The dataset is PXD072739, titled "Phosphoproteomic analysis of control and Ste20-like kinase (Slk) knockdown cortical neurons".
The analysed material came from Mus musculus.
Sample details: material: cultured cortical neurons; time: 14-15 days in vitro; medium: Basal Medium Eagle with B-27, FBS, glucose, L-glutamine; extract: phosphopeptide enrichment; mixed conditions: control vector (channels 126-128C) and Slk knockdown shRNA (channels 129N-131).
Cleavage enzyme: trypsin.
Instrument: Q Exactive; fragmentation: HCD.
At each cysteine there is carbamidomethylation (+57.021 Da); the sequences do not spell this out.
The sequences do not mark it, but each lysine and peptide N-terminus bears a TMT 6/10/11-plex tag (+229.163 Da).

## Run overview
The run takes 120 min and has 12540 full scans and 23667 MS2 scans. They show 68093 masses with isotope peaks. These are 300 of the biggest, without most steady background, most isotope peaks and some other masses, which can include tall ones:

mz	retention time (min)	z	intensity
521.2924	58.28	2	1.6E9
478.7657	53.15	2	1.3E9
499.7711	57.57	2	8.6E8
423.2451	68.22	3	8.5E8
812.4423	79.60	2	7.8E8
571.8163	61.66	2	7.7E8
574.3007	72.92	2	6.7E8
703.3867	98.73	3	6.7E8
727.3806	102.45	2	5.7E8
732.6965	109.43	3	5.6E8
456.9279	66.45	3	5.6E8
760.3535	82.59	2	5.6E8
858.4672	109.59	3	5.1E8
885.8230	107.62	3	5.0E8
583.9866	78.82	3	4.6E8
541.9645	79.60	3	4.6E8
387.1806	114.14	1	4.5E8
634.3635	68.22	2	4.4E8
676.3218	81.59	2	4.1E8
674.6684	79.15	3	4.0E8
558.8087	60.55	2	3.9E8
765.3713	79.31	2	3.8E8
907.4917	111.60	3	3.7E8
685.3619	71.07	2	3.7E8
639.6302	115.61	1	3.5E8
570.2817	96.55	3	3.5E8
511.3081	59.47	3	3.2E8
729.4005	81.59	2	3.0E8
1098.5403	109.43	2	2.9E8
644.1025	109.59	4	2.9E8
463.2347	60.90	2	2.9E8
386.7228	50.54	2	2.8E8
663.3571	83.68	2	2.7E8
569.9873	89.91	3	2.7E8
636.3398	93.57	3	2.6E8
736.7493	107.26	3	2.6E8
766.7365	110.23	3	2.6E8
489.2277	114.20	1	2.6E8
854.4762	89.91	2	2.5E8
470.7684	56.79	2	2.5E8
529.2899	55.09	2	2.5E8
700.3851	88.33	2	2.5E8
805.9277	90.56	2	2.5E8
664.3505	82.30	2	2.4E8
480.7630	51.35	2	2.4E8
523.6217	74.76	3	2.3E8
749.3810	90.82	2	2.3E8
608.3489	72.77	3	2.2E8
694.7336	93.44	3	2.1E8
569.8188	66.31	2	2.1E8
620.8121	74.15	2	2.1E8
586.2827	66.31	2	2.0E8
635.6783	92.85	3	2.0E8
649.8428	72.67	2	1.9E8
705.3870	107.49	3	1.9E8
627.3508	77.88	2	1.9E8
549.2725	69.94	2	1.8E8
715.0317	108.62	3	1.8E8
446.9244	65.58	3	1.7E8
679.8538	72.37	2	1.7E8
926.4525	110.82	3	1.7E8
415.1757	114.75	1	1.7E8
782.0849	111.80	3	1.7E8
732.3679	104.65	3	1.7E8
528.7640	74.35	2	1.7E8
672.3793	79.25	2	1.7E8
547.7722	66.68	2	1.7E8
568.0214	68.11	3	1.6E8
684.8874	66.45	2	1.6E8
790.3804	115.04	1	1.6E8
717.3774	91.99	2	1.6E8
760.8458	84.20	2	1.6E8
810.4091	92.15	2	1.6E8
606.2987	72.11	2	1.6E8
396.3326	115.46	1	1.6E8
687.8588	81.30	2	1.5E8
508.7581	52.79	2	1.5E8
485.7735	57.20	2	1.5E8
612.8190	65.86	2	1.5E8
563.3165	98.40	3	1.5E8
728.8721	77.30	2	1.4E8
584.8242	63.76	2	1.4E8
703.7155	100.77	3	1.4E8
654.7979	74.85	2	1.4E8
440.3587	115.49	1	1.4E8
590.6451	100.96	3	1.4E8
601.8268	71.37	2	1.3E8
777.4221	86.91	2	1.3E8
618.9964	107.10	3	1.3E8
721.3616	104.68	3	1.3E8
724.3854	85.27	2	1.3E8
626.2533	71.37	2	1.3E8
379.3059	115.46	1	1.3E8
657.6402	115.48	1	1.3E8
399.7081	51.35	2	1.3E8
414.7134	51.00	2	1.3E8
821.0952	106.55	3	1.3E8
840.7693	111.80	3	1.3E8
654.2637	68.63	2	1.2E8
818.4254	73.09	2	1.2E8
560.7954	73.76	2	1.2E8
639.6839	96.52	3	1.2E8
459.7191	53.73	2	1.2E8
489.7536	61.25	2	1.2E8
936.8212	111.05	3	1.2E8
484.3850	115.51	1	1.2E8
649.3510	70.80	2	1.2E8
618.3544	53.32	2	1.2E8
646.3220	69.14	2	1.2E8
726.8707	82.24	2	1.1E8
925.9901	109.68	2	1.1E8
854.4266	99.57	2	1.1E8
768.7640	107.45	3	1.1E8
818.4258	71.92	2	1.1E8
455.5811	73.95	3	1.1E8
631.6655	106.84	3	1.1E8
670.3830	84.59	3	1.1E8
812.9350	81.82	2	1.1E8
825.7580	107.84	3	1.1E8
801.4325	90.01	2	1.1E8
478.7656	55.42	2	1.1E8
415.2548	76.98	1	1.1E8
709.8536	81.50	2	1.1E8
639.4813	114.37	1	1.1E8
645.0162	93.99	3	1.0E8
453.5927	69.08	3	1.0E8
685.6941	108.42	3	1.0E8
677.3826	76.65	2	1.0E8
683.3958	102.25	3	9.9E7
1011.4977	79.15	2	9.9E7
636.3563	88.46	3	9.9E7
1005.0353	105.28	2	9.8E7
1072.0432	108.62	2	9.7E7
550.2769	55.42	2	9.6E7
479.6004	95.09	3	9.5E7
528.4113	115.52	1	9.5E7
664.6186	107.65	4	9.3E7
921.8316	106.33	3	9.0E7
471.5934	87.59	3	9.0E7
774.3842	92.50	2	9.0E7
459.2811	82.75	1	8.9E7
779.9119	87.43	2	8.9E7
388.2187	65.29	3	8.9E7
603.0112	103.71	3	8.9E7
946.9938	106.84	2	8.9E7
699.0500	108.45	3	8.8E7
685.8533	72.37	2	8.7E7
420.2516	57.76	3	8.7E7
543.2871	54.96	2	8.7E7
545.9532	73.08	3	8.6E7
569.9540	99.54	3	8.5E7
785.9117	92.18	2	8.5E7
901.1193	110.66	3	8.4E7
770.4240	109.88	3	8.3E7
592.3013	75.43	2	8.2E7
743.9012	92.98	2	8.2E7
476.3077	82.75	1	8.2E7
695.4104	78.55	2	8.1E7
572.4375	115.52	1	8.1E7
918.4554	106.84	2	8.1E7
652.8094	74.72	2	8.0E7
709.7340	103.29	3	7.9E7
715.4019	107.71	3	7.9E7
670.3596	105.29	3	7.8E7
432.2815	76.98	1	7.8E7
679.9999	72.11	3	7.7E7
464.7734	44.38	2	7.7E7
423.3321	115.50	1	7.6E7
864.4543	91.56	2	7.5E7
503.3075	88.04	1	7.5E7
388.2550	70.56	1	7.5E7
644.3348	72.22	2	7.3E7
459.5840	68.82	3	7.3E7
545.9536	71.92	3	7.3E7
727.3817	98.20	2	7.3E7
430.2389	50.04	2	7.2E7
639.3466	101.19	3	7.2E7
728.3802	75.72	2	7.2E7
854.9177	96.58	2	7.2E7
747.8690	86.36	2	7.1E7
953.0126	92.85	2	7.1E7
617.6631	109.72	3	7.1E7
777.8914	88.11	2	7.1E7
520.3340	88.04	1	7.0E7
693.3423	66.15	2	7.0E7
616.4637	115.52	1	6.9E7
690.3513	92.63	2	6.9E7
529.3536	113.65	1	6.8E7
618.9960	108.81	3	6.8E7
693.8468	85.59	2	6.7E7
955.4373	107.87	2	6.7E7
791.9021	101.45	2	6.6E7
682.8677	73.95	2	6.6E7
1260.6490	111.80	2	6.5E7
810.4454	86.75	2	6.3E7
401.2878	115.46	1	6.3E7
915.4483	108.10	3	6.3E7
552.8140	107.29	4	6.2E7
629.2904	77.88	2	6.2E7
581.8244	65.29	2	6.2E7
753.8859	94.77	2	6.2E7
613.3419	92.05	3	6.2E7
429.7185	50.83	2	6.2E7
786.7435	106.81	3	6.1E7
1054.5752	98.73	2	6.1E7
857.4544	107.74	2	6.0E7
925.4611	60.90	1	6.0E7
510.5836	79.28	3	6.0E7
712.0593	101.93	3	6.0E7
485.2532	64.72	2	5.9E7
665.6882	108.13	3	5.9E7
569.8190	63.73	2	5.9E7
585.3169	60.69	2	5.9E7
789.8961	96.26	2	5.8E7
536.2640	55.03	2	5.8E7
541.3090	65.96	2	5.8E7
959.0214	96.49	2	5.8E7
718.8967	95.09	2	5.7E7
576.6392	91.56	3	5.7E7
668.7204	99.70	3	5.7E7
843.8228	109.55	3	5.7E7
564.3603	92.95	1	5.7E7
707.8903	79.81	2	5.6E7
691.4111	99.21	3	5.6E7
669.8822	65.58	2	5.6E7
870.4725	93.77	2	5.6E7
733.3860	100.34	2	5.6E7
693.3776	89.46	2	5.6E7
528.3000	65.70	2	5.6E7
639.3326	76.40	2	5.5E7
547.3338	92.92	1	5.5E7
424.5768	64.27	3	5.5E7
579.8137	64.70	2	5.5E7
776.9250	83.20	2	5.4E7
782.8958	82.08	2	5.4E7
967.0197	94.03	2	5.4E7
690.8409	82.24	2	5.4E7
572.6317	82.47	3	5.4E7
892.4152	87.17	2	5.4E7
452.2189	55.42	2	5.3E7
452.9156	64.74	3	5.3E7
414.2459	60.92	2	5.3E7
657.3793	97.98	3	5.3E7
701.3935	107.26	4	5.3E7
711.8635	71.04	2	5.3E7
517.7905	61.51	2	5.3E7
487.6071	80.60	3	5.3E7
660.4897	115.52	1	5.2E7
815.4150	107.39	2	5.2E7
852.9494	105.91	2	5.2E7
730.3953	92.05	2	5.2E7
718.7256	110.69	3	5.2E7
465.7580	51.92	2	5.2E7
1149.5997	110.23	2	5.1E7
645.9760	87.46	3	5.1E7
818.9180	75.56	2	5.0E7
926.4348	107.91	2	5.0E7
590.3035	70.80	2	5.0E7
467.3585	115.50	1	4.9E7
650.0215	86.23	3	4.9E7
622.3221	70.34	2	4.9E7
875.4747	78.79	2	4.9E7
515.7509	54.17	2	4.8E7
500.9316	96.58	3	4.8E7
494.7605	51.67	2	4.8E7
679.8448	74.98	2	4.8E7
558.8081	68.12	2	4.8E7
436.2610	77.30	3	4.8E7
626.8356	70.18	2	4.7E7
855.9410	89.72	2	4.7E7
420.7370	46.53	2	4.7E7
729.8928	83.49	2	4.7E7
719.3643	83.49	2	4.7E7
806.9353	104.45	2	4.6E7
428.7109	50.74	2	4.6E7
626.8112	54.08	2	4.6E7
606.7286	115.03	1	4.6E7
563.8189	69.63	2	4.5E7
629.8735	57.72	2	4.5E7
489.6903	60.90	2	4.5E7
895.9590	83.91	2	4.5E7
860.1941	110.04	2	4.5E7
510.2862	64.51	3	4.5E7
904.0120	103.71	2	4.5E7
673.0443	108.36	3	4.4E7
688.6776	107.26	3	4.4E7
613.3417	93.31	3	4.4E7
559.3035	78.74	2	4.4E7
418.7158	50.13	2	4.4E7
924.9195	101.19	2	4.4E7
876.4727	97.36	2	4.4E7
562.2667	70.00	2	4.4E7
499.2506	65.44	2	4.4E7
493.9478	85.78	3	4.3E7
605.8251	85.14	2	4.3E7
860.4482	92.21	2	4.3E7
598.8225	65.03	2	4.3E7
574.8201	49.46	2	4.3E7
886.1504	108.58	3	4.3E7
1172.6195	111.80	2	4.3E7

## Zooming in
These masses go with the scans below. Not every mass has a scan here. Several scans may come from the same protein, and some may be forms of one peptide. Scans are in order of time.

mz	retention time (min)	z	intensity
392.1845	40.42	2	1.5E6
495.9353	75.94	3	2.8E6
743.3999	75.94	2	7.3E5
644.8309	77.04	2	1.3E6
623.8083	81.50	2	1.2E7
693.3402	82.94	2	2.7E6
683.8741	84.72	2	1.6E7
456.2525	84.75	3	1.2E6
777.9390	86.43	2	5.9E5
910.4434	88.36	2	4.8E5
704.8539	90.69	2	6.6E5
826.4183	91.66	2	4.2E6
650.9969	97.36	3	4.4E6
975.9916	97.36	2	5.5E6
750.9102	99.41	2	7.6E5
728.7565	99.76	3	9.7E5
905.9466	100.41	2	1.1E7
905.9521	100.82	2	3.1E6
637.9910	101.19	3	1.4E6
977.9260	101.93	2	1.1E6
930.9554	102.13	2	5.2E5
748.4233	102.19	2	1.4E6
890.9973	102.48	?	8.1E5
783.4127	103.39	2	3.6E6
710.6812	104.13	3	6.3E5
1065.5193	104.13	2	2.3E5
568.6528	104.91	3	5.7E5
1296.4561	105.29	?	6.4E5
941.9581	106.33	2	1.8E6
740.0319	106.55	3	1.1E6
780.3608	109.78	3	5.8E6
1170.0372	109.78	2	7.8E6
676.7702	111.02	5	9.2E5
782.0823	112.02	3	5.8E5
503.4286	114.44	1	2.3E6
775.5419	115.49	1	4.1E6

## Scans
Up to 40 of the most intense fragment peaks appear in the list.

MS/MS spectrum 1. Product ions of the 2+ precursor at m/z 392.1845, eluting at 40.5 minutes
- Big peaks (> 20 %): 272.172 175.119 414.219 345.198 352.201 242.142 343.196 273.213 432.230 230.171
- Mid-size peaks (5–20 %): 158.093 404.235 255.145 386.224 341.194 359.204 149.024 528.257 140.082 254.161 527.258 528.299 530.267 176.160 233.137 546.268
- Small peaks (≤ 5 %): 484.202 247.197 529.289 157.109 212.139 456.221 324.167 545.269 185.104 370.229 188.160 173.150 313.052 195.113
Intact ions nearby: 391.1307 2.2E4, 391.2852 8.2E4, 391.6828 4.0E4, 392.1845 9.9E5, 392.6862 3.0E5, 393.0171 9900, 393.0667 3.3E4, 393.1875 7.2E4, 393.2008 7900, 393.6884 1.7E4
What it could be: not identified

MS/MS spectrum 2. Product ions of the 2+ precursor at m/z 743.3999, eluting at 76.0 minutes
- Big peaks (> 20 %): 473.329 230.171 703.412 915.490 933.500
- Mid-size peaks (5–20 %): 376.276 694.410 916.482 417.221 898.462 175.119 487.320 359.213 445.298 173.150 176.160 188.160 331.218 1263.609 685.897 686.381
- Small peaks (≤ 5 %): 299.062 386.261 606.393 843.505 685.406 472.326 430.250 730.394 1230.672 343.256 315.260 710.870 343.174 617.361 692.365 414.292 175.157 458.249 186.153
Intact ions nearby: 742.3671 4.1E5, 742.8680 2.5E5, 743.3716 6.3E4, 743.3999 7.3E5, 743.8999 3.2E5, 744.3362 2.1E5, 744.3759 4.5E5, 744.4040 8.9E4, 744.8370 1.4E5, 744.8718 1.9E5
What it could be: {"TRFS[+79.9663]PDPK": "99%"}
Peak labels:
376.276 y1
473.329 y2
685.406 y4
331.218 b1
487.320 b2
617.361 b3-NH3
703.412 b4-H3PO4
915.490 b6-H3PO4
458.249 b6-H3PO4²⁺
606.393 a3
694.410 precursor-H3PO4²⁺
230.171 tag ion

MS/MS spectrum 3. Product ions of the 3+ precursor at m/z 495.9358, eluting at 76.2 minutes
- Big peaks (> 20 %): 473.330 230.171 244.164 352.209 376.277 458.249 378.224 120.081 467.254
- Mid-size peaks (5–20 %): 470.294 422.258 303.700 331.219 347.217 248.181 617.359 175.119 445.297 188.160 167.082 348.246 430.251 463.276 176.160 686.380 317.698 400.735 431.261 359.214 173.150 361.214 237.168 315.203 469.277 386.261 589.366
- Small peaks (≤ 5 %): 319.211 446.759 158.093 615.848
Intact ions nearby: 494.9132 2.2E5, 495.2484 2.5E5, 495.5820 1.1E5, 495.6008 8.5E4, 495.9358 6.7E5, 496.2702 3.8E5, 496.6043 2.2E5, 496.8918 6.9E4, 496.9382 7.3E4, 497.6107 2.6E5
The same neutral mass as scan 2, in a different charge state and at about the same time. Shared peaks include scan 2's b1, y1 and y2.
What it could be: {"TRFS[+79.9663]PDPK": "99%"}
Peak labels:
376.277 y1
473.330 y2
237.168 y2²⁺
331.219 b1
244.164 b2²⁺
317.698 b3²⁺
470.294 b2-NH3
617.359 b3-NH3
352.209 b4-H3PO4²⁺
400.735 b5-H3PO4²⁺
458.249 b6-H3PO4²⁺
463.276 precursor-H3PO4³⁺
120.081 immonium F
230.171 tag ion

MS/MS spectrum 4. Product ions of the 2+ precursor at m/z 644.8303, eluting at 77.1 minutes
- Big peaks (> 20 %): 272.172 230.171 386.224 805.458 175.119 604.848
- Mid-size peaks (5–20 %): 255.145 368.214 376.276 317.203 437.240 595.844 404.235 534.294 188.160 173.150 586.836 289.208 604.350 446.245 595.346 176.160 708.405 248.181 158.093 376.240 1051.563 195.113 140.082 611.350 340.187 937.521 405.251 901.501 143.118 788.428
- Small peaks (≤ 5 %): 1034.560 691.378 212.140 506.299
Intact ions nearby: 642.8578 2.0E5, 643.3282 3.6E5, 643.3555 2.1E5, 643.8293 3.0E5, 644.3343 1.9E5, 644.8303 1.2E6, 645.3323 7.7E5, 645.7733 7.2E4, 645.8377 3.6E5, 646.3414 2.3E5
What it could be: {"SS[+79.9663]PPPLEPR": "99%"}
Peak labels:
175.119 y1
272.172 y2
611.350 y5
708.405 y6
805.458 y7
317.203 b1
158.093 y1-NH3
255.145 y2-NH3
691.378 y6-NH3
788.428 y7-NH3
386.224 b2-H3PO4
289.208 a1
595.844 precursor-H3PO4²⁺
195.113 int. PP
340.187 int. PLE
405.251 int. PPPL
437.240 int. PPLE
534.294 int. PPPLE
230.171 tag ion

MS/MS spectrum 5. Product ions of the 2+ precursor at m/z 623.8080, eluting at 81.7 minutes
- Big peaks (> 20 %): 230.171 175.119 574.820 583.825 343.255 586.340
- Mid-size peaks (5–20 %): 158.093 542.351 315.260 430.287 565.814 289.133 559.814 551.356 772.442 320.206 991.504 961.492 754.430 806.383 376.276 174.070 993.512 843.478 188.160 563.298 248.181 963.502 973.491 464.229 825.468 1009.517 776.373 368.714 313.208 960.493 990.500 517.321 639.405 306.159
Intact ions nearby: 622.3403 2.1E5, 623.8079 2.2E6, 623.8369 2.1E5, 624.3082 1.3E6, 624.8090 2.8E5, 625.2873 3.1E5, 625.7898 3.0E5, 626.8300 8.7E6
What it could be: {"LSSS[+79.9663]VSAMR": "95%"}
Peak labels:
175.119 y1
306.159 y2
464.229 y4
563.298 y5
343.255 b1
430.287 b2
517.321 b3
158.093 y1-NH3
289.133 y2-NH3
806.383 y8-H3PO4
586.340 b4-H3PO4
772.442 b6-H3PO4
843.478 b7-H3PO4
315.260 a1
574.820 precursor-H3PO4²⁺
230.171 tag ion

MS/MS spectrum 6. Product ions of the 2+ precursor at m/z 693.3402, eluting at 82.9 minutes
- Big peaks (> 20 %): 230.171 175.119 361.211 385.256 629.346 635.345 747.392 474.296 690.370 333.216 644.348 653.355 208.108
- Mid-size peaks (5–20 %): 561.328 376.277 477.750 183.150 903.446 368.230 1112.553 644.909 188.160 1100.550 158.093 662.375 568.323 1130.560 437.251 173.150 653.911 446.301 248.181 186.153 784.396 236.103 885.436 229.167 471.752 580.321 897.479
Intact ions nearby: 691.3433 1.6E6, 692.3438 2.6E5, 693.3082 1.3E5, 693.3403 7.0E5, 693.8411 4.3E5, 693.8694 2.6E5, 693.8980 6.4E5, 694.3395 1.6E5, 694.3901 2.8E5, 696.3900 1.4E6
What it could be: {"MISEGSS[+79.9663]PIR": "95%"}
Peak labels:
175.119 y1
385.256 y3
361.211 b1
474.296 b2
561.328 b3
690.370 b4
747.392 b5
158.093 y1-NH3
368.230 y3-NH3
903.446 b7-H3PO4
333.216 a1
446.301 a2
662.375 a4
644.348 precursor-H3PO4²⁺
230.171 tag ion

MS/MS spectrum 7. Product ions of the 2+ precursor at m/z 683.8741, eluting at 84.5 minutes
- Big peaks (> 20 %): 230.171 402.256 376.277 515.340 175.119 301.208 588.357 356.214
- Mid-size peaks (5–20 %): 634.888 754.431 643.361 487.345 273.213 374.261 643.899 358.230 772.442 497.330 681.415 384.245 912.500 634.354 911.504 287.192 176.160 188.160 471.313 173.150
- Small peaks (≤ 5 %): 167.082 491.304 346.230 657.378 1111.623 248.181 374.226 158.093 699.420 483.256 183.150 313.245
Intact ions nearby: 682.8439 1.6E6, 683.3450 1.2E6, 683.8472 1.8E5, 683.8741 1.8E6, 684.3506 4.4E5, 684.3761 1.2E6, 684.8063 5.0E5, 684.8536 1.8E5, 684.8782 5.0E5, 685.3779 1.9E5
What it could be: {"ATLPS[+79.9663]PDK": "99%"}
Peak labels:
376.277 y1
491.304 y2
588.357 y3
301.208 b1
402.256 b2
515.340 b3
657.378 y4-H3PO4
754.431 y5-H3PO4
384.245 b2-H2O
497.330 b3-H2O
681.415 b5-H3PO4
273.213 a1
374.261 a2
487.345 a3
634.888 precursor-H3PO4²⁺
230.171 tag ion

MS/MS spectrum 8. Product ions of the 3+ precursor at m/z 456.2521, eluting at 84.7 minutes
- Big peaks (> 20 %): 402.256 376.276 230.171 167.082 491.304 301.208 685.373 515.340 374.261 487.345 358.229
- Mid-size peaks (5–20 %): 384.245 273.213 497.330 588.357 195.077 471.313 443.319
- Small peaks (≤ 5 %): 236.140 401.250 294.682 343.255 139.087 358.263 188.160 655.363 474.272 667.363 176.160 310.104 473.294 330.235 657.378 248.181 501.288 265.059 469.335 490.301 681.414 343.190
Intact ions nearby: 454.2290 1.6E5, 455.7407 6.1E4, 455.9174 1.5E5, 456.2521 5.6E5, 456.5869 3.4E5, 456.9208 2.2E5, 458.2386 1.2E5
The same neutral mass as scan 7, in a different charge state and at about the same time. Shared peaks include scan 7's b1, b2, b3, y1, y2 and y3.
What it could be: {"ATLPS[+79.9663]PDK": "99%"}
Peak labels:
376.276 y1
491.304 y2
588.357 y3
294.682 y3²⁺
301.208 b1
402.256 b2
515.340 b3
358.263 y1-H2O
473.294 y2-H2O
657.378 y4-H3PO4
384.245 b2-H2O
497.330 b3-H2O
681.414 b5-H3PO4
273.213 a1
374.261 a2
487.345 a3
265.059 int. PS[+79.9663]
230.171 tag ion

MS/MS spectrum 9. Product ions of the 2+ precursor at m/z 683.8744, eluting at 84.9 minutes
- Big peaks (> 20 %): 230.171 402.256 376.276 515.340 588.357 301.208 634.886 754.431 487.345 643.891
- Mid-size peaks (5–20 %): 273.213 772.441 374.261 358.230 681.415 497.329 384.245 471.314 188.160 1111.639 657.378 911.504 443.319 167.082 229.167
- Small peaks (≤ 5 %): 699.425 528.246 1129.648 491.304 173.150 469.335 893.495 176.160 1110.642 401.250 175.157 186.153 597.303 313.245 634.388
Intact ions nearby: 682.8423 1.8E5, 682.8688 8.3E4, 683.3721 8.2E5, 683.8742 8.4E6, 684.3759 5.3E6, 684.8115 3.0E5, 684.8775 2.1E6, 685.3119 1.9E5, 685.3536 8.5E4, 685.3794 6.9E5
Same neutral mass as scan 8, in a different charge state and at about the same time. The peaks in common include that scan's b1, b2, b3, y1, y2 and y3.
What it could be: {"ATLPS[+79.9663]PDK": "99%"}
Peak labels:
376.276 y1
491.304 y2
588.357 y3
301.208 b1
402.256 b2
515.340 b3
657.378 y4-H3PO4
754.431 y5-H3PO4
384.245 b2-H2O
497.329 b3-H2O
681.415 b5-H3PO4
893.495 b7-H3PO4
273.213 a1
374.261 a2
487.345 a3
634.886 precursor-H3PO4²⁺
230.171 tag ion

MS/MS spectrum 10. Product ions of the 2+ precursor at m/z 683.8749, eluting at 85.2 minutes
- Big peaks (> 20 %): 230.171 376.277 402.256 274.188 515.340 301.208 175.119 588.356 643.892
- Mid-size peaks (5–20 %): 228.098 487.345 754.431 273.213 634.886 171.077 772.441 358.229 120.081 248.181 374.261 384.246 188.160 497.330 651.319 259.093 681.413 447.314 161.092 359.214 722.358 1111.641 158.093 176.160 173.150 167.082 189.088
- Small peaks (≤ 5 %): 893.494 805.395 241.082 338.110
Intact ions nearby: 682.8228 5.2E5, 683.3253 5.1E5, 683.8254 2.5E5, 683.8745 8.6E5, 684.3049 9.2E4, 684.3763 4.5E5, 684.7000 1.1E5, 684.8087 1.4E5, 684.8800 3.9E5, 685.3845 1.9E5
Same neutral mass as scan 8, in a different charge state. Shared peaks include that scan's b1, b2, b3, y1 and y3.
What it could be: {"ATLPS[+79.9663]PDK": "99%"}
Peak labels:
376.277 y1
588.356 y3
301.208 b1
402.256 b2
515.340 b3
754.431 y5-H3PO4
384.246 b2-H2O
497.330 b3-H2O
681.413 b5-H3PO4
893.494 b7-H3PO4
273.213 a1
374.261 a2
487.345 a3
634.886 precursor-H3PO4²⁺
230.171 tag ion

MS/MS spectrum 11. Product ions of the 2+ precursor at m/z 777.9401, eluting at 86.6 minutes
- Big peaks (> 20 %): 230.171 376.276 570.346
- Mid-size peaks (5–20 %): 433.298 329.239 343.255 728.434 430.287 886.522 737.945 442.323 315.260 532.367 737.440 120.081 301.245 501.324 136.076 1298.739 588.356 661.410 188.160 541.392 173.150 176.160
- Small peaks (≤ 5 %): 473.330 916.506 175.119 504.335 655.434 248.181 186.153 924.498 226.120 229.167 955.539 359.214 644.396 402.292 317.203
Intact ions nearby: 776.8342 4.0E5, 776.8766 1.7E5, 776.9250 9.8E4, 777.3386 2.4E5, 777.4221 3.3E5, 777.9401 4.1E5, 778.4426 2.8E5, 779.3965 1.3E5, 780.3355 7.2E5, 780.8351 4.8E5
What it could be: {"VLVNSAS[+79.9663]AQK": "70%", "VLVNS[+79.9663]ASAQK": "30%"}
The site of the modification is ambiguous.
Peak labels (best match):
376.276 y1
504.335 y2
329.239 b1
442.323 b2
541.392 b3
655.434 b4
644.396 y4-H3PO4
916.506 y7-H3PO4
301.245 a1
230.171 tag ion

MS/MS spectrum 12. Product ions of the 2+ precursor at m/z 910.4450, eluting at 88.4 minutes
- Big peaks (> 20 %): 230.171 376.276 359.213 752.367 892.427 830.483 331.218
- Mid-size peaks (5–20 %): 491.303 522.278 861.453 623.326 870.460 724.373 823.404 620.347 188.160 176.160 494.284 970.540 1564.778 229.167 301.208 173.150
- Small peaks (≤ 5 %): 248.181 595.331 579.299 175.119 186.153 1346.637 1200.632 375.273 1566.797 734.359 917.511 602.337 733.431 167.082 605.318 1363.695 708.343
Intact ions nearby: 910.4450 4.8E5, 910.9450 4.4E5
What it could be: {"EYTEAS[+79.9663]PLEDK": "99%"}
Peak labels:
376.276 y1
491.303 y2
620.347 y3
733.431 y4
830.483 y5
359.213 b1
522.278 b2
623.326 b3
752.367 b4
823.404 b5
602.337 y3-H2O
970.540 y7-H3PO4
1200.632 y9-H3PO4
1363.695 y10-H3PO4
605.318 b3-H2O
734.359 b4-H2O
892.427 b6-H3PO4
1346.637 b10-H3PO4
331.218 a1
494.284 a2
595.331 a3
724.373 a4
861.453 precursor-H3PO4²⁺
230.171 tag ion

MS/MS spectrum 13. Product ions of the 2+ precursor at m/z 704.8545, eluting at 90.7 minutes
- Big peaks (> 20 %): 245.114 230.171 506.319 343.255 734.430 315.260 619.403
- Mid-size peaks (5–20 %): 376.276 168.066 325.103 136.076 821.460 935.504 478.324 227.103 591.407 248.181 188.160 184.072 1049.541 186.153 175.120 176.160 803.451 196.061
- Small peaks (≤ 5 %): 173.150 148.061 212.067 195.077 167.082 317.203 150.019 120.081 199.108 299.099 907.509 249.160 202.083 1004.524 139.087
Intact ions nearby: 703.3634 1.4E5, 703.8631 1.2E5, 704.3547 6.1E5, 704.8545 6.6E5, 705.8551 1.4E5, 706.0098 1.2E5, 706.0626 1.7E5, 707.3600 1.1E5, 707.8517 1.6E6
What it could be: no confident match

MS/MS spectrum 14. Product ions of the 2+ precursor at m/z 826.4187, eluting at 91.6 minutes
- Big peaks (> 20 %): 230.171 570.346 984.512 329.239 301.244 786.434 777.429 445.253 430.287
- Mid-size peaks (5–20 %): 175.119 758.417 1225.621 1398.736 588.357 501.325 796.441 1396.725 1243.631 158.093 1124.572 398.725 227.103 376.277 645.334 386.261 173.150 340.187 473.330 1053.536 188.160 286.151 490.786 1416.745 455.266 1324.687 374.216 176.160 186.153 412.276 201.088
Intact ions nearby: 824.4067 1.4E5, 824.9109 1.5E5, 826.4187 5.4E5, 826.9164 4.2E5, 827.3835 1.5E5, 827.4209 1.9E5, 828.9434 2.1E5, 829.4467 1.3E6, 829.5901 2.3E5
What it could be: {"VTAS[+79.9663]PELAEAAAGR": "99%"}
Peak labels:
175.119 y1
374.216 y4
445.253 y5
645.334 y7
758.417 y8
984.512 y10
329.239 b1
430.287 b2
501.325 b3
158.093 y1-NH3
286.151 y3-NH3
1053.536 y11-H3PO4
1124.572 y12-H3PO4
1225.621 y13-H3PO4
412.276 b2-H2O
570.346 b4-H3PO4
796.441 b6-H3PO4
301.244 a1
473.330 a3
777.429 precursor-H3PO4²⁺
201.088 int. AE
227.103 int. PE
340.187 int. PEL
230.171 tag ion

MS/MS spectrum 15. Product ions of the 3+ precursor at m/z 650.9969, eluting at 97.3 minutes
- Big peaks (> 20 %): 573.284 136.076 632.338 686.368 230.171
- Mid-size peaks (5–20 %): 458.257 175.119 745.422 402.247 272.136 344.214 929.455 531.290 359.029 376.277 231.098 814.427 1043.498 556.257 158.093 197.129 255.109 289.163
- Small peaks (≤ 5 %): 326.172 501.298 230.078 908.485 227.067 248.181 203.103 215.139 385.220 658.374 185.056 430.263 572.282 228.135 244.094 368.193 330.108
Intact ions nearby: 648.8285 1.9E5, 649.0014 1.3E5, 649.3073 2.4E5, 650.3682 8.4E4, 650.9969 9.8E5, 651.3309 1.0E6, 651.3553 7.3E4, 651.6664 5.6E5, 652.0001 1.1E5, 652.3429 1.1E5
What it could be: {"NNDLQDNYLTELNR": "99%"}
Peak labels:
175.119 y1
289.163 y2
402.247 y3
531.290 y4
632.338 y5
745.422 y6
908.485 y7
344.214 b1
458.257 b2
573.284 b3
686.368 b4
814.427 b5
929.455 b6
1043.498 b7
158.093 y1-NH3
272.136 y2-NH3
385.220 y3-NH3
556.257 b3-NH3
430.263 a2
658.374 a4
197.129 int. LT-H2O
203.103 int. TE-CO
215.139 int. LT
228.135 int. LN
230.078 int. ND
231.098 int. TE
244.094 int. QD
136.076 immonium Y
230.171 tag ion

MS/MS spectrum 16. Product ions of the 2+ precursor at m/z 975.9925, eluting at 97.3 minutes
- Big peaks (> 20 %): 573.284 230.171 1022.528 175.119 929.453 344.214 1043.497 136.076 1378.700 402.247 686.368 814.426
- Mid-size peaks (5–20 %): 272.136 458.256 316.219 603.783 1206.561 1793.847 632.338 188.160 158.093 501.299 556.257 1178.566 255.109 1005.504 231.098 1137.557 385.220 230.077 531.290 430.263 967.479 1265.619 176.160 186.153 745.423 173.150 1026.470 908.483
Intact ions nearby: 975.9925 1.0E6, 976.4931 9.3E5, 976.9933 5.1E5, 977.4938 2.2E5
Same neutral mass as scan 15, at another charge and at about the same time. The peaks in common include scan 15's b6, b7, y1, y3, y4, y5, y6 and y7.
What it could be: {"NNDLQDNYLTELNR": "99%"}
Peak labels:
175.119 y1
402.247 y3
531.290 y4
632.338 y5
745.423 y6
908.483 y7
1022.528 y8
1137.557 y9
1265.619 y10
1378.700 y11
344.214 b1
458.256 b2
573.284 b3
686.368 b4
814.426 b5
929.453 b6
1043.497 b7
1206.561 b8
158.093 y1-NH3
272.136 y2-NH3
385.220 y3-NH3
1005.504 y8-NH3
556.257 b3-NH3
1026.470 b7-NH3
316.219 a1
430.263 a2
1178.566 a8
967.479 precursor-NH3²⁺
230.077 int. ND
231.098 int. TE
136.076 immonium Y
230.171 tag ion

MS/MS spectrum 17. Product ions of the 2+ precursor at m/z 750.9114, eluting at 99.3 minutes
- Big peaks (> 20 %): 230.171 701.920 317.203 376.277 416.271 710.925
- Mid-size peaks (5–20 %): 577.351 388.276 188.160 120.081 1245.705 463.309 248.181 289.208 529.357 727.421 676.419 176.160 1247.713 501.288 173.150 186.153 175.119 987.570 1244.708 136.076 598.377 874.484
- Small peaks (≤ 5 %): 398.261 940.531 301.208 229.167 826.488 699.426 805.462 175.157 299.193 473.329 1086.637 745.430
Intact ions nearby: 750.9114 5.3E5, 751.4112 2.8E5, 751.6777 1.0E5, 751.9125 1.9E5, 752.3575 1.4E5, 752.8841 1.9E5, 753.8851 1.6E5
What it could be: {"SVLS[+79.9663]EVNSK": "99%"}
Peak labels:
376.277 y1
463.309 y2
577.351 y3
676.419 y4
805.462 y5
317.203 b1
416.271 b2
529.357 b3
874.484 y6-H3PO4
987.570 y7-H3PO4
1086.637 y8-H3PO4
398.261 b2-H2O
598.377 b4-H3PO4
727.421 b5-H3PO4
826.488 b6-H3PO4
940.531 b7-H3PO4
289.208 a1
388.276 a2
701.920 precursor-H3PO4²⁺
230.171 tag ion

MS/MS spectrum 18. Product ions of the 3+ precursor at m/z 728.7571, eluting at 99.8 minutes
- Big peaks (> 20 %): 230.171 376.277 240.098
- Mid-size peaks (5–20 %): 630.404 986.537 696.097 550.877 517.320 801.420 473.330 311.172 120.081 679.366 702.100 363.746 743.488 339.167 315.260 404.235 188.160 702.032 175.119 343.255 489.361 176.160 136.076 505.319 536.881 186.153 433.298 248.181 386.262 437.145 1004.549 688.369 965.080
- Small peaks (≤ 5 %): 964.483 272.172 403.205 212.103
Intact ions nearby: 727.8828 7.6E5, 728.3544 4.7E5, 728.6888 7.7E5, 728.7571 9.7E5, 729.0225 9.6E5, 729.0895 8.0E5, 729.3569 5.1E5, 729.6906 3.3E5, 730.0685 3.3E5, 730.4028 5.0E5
What it could be: {"SSILIKPSES[+79.9663]VEK": "55%", "SSILIKPS[+79.9663]ESVEK": "45%"}
The site of the modification is ambiguous.
Peak labels (best match):
376.277 y1
505.319 y2
404.235 b2
517.320 b3
630.404 b4
743.488 b5
550.877 b6²⁺
986.537 y7-H3PO4
696.097 precursor-H3PO4³⁺
230.171 tag ion

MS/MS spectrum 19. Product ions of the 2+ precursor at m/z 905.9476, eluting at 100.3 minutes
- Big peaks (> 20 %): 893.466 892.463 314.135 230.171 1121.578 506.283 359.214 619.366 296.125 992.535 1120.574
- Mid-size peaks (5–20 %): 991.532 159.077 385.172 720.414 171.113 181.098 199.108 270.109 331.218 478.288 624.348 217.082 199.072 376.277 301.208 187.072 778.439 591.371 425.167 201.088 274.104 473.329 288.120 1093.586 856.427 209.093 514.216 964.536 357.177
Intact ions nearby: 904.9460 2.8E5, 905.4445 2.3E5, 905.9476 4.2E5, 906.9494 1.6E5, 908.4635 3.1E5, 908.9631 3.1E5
What it could be: {"ALSAGLDYS[+79.9663]PPSAPR": "50%", "ALS[+79.9663]AGLDYSPPSAPR": "5%"}
The site of the modification is ambiguous.
Peak labels (best match):
624.348 y6
301.208 b1
856.427 y8-H3PO4
473.329 a3
230.171 tag ion

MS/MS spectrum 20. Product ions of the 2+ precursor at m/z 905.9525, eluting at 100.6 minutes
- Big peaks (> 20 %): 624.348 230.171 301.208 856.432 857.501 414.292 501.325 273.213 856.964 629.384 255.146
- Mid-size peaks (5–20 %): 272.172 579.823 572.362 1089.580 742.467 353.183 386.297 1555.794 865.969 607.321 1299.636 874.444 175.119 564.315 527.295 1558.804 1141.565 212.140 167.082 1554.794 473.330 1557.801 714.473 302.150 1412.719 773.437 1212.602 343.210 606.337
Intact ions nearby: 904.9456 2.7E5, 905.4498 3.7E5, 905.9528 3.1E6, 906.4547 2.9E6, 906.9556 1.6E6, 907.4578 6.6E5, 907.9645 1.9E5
What it could be: {"ALSAGLDYS[+79.9663]PPSAPR": "99%"}
Peak labels:
175.119 y1
272.172 y2
343.210 y3
527.295 y5
624.348 y6
301.208 b1
414.292 b2
501.325 b3
572.362 b4
629.384 b5
742.467 b6
857.501 b7
255.146 y2-NH3
606.337 y6-H2O
607.321 y6-NH3
856.432 y8-H3PO4
1141.565 y11-H3PO4
1212.602 y12-H3PO4
1299.636 y13-H3PO4
1412.719 y14-H3PO4
1089.580 b9-H3PO4
273.213 a1
386.297 a2
473.330 a3
714.473 a6
856.964 precursor-H3PO4²⁺
353.183 int. PPSA
230.171 tag ion

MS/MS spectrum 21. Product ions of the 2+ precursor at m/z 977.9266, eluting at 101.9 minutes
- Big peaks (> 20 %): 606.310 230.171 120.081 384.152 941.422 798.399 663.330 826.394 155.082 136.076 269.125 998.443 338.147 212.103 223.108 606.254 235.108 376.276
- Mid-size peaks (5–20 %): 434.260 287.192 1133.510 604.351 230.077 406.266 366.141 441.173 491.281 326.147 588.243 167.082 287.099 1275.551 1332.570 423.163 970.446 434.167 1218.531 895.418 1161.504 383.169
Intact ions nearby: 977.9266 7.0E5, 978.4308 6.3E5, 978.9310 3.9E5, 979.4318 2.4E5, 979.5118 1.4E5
What it could be: no confident match

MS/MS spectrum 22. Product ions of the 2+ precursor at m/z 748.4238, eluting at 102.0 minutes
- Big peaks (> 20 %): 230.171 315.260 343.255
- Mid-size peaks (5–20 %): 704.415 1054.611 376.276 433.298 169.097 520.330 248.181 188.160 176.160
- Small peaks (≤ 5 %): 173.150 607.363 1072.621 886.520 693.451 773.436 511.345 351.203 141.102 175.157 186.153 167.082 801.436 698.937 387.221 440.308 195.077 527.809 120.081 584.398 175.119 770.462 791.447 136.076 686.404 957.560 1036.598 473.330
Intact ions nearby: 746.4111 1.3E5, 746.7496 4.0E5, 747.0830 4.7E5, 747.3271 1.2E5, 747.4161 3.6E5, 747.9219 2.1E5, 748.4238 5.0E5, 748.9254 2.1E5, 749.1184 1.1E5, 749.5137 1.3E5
What it could be: {"IPALS[+79.9663]PSSGK picked at isotope +1": "99%"}
Peak labels:
376.276 y1
433.298 y2
520.330 y3
607.363 y4
704.415 y5
343.255 b1
440.308 b2
511.345 b3
686.404 y5-H2O
773.436 y6-H3PO4
387.221 y6-H3PO4²⁺
886.520 y7-H3PO4
957.560 y8-H3PO4
1054.611 y9-H3PO4
527.809 y9-H3PO4²⁺
693.451 b5-H3PO4
315.260 a1
698.937 precursor-H3PO4²⁺
141.102 int. PA-CO
169.097 int. PA
230.171 tag ion

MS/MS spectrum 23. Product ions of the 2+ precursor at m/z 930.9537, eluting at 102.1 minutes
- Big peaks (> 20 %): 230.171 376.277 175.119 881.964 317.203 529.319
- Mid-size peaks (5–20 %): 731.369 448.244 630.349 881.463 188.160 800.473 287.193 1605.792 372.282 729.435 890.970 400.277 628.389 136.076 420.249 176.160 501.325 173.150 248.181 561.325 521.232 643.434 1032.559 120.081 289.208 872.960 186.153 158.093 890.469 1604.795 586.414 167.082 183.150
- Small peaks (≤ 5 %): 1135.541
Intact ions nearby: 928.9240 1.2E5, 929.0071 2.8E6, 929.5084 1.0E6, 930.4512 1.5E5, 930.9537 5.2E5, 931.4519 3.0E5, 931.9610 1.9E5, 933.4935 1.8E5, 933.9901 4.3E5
What it could be: {"GLEVTAYS[+79.9663]PLGSSDR": "99%"}
Peak labels:
175.119 y1
521.232 y5
731.369 y7
287.193 b1
400.277 b2
529.319 b3
628.389 b4
729.435 b5
800.473 b6
158.093 y1-NH3
1135.541 y11-H3PO4
1032.559 b8-H3PO4
372.282 a2
501.325 a3
881.964 precursor-H3PO4²⁺
136.076 immonium Y
230.171 tag ion

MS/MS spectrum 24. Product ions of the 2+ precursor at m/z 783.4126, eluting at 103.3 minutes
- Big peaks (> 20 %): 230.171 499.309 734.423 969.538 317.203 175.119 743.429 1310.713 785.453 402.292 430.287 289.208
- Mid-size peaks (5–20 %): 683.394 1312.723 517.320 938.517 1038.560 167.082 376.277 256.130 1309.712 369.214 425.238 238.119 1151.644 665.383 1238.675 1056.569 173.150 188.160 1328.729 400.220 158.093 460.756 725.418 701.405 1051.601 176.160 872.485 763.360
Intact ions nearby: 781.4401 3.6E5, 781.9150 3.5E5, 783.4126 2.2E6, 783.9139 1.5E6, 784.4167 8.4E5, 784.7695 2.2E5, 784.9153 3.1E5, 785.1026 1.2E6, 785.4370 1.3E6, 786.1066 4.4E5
What it could be: {"SIS[+79.9663]PSPSAILER": "98%"}
Peak labels:
175.119 y1
785.453 y7
872.485 y8
969.538 y9
317.203 b1
430.287 b2
158.093 y1-NH3
400.220 y3-NH3
1038.560 y10-H3PO4
1151.644 y11-H3PO4
499.309 b3-H3PO4
683.394 b5-H3PO4
763.360 b5-H2O
938.517 b8-H3PO4
1051.601 b9-H3PO4
289.208 a1
402.292 a2
734.423 precursor-H3PO4²⁺
238.119 int. PSA-H2O
256.130 int. PSA
369.214 int. PSAI
230.171 tag ion

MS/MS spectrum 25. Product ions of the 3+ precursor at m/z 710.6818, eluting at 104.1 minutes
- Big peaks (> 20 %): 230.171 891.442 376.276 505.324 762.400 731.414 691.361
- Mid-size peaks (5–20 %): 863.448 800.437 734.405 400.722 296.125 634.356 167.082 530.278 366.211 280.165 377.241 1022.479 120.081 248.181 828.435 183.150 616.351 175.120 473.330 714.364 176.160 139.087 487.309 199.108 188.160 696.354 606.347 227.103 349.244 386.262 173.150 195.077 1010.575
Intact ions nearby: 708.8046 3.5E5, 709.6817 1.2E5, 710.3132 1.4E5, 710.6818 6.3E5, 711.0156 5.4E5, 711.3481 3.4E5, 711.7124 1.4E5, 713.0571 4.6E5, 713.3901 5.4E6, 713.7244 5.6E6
What it could be: {"FQEGAEMPLS[+79.9663]PEEK": "99%"}
Peak labels:
376.276 y1
505.324 y2
634.356 y3
731.414 y4
366.211 y4²⁺
377.241 b1
691.361 b4
762.400 b5
891.442 b6
1022.479 b7
487.309 y2-H2O
616.351 y3-H2O
800.437 y5-H3PO4
400.722 y5-H3PO4²⁺
1010.575 y7-H3PO4
349.244 a1
606.347 a3
734.405 a5
863.448 a6
199.108 int. PE-CO
227.103 int. PE
120.081 immonium F
230.171 tag ion

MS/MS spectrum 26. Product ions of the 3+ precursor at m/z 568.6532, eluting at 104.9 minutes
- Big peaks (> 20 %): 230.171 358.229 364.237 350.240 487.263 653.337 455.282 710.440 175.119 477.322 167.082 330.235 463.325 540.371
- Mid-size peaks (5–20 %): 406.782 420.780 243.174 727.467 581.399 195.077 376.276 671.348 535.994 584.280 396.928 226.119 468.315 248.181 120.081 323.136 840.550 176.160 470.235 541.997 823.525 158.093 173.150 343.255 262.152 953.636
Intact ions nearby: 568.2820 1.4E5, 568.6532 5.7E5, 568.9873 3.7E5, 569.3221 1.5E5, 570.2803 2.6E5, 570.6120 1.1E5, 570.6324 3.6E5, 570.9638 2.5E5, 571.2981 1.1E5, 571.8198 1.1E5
What it could be: {"VRLEILPS[+79.9663]PQSR": "99%"}
Peak labels:
175.119 y1
262.152 y2
487.263 y4
243.174 b2²⁺
727.467 b4
364.237 b4²⁺
840.550 b5
420.780 b5²⁺
953.636 b6
477.322 b6²⁺
158.093 y1-NH3
470.235 y4-NH3
653.337 y6-H3PO4
468.315 b2-NH3
581.399 b3-NH3
710.440 b4-NH3
823.525 b5-NH3
535.994 precursor-H3PO4³⁺
226.119 int. PQ
230.171 tag ion

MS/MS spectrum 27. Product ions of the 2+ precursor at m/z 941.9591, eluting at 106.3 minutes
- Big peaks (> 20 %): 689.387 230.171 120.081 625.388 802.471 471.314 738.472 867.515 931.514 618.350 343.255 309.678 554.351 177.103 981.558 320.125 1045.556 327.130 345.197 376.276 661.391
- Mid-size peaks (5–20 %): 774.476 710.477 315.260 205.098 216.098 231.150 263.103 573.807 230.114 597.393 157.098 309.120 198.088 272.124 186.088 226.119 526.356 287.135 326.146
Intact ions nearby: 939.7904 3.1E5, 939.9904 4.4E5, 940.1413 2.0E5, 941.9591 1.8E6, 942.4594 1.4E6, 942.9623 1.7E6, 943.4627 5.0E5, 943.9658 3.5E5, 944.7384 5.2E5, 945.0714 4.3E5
What it could be: {"LQM[+15.9949]AIENTQGFDGVD": "99%"}
Peak labels:
343.255 b1
471.314 b2
618.350 b3
689.387 b4
802.471 b5
931.514 b6
1045.556 b7
272.124 y3-H2O
554.351 b3-CH4SO
625.388 b4-CH4SO
738.472 b5-CH4SO
867.515 b6-CH4SO
981.558 b7-CH4SO
315.260 a1
661.391 a4
774.476 a5
287.135 int. TQG
320.125 int. GFD
120.081 immonium F
230.171 tag ion

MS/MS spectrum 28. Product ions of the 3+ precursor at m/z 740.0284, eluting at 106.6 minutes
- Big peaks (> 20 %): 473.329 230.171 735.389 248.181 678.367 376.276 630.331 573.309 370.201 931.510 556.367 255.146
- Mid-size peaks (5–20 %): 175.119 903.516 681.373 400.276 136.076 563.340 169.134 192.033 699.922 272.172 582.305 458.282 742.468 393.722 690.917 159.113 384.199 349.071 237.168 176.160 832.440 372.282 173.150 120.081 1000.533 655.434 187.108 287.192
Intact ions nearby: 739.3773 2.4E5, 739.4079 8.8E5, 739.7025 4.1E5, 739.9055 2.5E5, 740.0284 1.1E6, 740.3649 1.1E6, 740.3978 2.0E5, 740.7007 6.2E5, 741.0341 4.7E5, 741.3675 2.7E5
What it could be: {"LAAAVSNFGY[+79.9663]DLY[+79.9663]RLR": "70%", "LAAAVS[+79.9663]NFGYDLY[+79.9663]RLR": "10%", "LAAAVS[+79.9663]NFGY[+79.9663]DLYRLR": "5%"}
The site of the modification is ambiguous.
Peak labels (best match):
175.119 y1
556.367 b4
655.434 b5
742.468 b6
120.081 immonium F
136.076 immonium Y
230.171 tag ion

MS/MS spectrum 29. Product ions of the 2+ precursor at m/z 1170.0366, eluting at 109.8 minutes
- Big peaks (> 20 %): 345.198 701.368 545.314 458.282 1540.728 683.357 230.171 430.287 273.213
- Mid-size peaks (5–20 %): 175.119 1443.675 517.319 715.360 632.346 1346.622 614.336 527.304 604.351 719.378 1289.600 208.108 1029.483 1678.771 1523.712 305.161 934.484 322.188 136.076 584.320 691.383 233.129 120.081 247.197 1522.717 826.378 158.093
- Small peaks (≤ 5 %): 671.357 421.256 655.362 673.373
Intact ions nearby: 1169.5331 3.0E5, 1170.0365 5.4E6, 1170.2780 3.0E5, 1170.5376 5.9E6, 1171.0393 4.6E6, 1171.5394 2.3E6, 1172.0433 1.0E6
What it could be: {"DLSSS[+79.9663]PPGPYGQEMYVFR": "99%"}
Peak labels:
175.119 y1
322.188 y2
421.256 y3
584.320 y4
715.360 y5
1029.483 y8
1289.600 y10
1346.622 y11
1443.675 y12
1540.728 y13
345.198 b1
458.282 b2
545.314 b3
632.346 b4
158.093 y1-NH3
305.161 y2-NH3
1522.717 y13-H2O
1523.712 y13-NH3
527.304 b3-H2O
614.336 b4-H2O
701.368 b5-H3PO4
430.287 a2
517.319 a3
604.351 a4
120.081 immonium F
136.076 immonium Y
230.171 tag ion

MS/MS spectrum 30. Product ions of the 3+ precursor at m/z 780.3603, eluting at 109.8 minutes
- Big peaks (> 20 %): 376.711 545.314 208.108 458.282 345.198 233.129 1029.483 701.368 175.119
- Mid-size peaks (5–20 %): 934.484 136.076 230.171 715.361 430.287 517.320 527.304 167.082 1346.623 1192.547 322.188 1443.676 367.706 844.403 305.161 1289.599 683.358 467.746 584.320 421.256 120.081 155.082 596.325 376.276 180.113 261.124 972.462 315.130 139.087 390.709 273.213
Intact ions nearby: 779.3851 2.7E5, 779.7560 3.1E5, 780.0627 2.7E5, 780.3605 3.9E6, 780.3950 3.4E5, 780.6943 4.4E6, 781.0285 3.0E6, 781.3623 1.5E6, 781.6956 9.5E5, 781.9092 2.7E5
Same neutral mass as scan 29, at another charge and at about the same time. Recurring here: that scan's y2, y3, y4, y5, y8, y10, y11 and y12.
What it could be: {"DLSSS[+79.9663]PPGPYGQEMYVFR": "70%", "DLSS[+79.9663]SPPGPYGQEMYVFR": "25%"}
The site of the modification is ambiguous.
Peak labels (best match):
175.119 y1
322.188 y2
421.256 y3
584.320 y4
715.361 y5
844.403 y6
972.462 y7
1029.483 y8
1192.547 y9
1289.599 y10
1346.623 y11
1443.676 y12
345.198 b1
458.282 b2
545.314 b3
305.161 y2-NH3
527.304 b3-H2O
701.368 b5-H3PO4
430.287 a2
517.320 a3
155.082 int. PG
233.129 int. PY-CO
261.124 int. PY
315.130 int. GQE
120.081 immonium F
136.076 immonium Y
230.171 tag ion

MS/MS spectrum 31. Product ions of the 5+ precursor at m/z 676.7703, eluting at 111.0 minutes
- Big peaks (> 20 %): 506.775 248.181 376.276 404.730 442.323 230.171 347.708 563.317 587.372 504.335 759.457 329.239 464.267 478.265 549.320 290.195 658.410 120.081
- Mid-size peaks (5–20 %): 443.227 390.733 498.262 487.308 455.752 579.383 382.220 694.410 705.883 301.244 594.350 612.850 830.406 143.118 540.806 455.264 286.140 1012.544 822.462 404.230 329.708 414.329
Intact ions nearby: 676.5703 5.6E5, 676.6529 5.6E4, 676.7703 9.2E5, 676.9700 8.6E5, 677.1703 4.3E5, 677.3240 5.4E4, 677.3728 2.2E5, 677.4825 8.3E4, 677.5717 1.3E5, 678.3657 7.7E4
What it could be: not identified

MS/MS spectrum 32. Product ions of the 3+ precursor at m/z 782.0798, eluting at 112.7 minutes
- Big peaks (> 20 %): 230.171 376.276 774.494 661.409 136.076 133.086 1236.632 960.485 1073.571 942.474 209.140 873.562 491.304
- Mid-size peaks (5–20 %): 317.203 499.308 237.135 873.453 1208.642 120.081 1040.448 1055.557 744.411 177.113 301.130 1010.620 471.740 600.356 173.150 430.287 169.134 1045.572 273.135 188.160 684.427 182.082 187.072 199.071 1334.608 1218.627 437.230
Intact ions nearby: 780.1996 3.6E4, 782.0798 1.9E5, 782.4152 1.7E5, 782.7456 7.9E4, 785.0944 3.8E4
What it could be: {"SLS[+79.9663]TSGESLYHVLGLDK": "75%", "SLST[+79.9663]SGESLYHVLGLDK": "10%", "SLSTS[+79.9663]GESLYHVLGLDK": "10%"}
The site of the modification is ambiguous.
Peak labels (best match):
376.276 y1
491.304 y2
661.409 y4
774.494 y5
873.562 y6
1010.620 y7
317.203 b1
430.287 b2
1334.608 b10
499.308 b3-H3PO4
600.356 b4-H3PO4
744.411 b6-H3PO4
873.453 b7-H3PO4
960.485 b8-H3PO4
1040.448 b8-H2O
1073.571 b9-H3PO4
1236.632 b10-H3PO4
187.072 int. GE
209.140 int. HV-CO
237.135 int. HV
273.135 int. YH-CO
301.130 int. YH
136.076 immonium Y
230.171 tag ion

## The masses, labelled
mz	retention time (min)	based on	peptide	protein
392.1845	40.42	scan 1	unassigned	-
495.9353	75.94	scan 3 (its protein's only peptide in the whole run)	TRFS[+79.9663]PDPK	Ttc28 (rests on one peptide)
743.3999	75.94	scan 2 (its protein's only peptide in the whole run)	TRFS[+79.9663]PDPK	Ttc28 (rests on one peptide)
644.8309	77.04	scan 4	SS[+79.9663]PPPLEPR	Grip2
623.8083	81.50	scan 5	LSSS[+79.9663]VSAMR	Clasp2
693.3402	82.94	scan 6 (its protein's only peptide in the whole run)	MISEGSS[+79.9663]PIR	Mapk8ip2 (rests on one peptide)
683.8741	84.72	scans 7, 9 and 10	ATLPS[+79.9663]PDK	Uba1
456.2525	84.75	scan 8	ATLPS[+79.9663]PDK	Uba1
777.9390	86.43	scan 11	VLVNSAS[+79.9663]AQK (site uncertain)	Clasp2
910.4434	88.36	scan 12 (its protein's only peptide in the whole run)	EYTEAS[+79.9663]PLEDK	Vps13a (rests on one peptide)
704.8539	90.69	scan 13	unassigned	-
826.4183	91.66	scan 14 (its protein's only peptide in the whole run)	VTAS[+79.9663]PELAEAAAGR	Mindy2 (rests on one peptide)
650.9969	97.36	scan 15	NNDLQDNYLTELNR	Luzp1
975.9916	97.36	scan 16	NNDLQDNYLTELNR	Luzp1
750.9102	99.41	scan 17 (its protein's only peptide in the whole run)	SVLS[+79.9663]EVNSK	Epb41l4a (rests on one peptide)
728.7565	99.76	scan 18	SSILIKPSES[+79.9663]VEK (site uncertain)	Luzp1
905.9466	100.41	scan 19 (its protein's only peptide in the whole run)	ALSAGLDYS[+79.9663]PPSAPR (uncertain)	Atxn1, if the peptide is right (rests on one peptide)
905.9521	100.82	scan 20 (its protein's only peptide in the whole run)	ALSAGLDYS[+79.9663]PPSAPR	Atxn1 (rests on one peptide)
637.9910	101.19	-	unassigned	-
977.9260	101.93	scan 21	unassigned	-
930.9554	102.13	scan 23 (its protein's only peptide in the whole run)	GLEVTAYS[+79.9663]PLGSSDR	Akr1a1 (rests on one peptide)
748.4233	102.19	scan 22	IPALS[+79.9663]PSSGK picked at isotope +1	Skt
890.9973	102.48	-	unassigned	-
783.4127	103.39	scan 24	SIS[+79.9663]PSPSAILER	Skt
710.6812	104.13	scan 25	FQEGAEMPLS[+79.9663]PEEK	Znf768
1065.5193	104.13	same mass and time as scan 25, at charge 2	FQEGAEMPLS[+79.9663]PEEK	Znf768
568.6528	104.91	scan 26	VRLEILPS[+79.9663]PQSR	Grip2
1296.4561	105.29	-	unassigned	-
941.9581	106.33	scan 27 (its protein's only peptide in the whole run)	LQM[+15.9949]AIENTQGFDGVD	Nedd4 (rests on one peptide)
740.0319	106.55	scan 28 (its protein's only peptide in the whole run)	LAAAVSNFGY[+79.9663]DLY[+79.9663]RLR (site uncertain)	Serpinf1 (rests on one peptide)
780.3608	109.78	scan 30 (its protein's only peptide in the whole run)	DLSSS[+79.9663]PPGPYGQEMYVFR (site uncertain)	Prkab2 (rests on one peptide)
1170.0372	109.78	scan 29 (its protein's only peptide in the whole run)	DLSSS[+79.9663]PPGPYGQEMYVFR	Prkab2 (rests on one peptide)
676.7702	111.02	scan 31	unassigned	-
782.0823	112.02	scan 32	SLS[+79.9663]TSGESLYHVLGLDK (site uncertain)	Dnajc5
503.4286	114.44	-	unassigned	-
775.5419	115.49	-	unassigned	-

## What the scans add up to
- Scans 4 and 26: 2 peptides of Glutamate receptor interacting protein 2 (Grip2, G3XA20). These scans cover residues 329-340 and 825-833 of its 1042 residues.
- Scans 5 and 11: 2 peptides of CLIP-associating protein 2 (Clasp2, Q8BRT1). These scans cover residues 489-498 and 567-575 of its 1286 residues.
- Scans 15, 16 and 18: 2 peptides of Leucine zipper protein 1 (Luzp1, Q8R4U7). These scans cover residues 320-333 and 878-890 of its 1068 residues.
- Scans 22 and 24: 2 peptides of Sickle tail protein (Skt, A2AQ25). These scans cover residues 359-370 and 1804-1813 of its 1946 residues.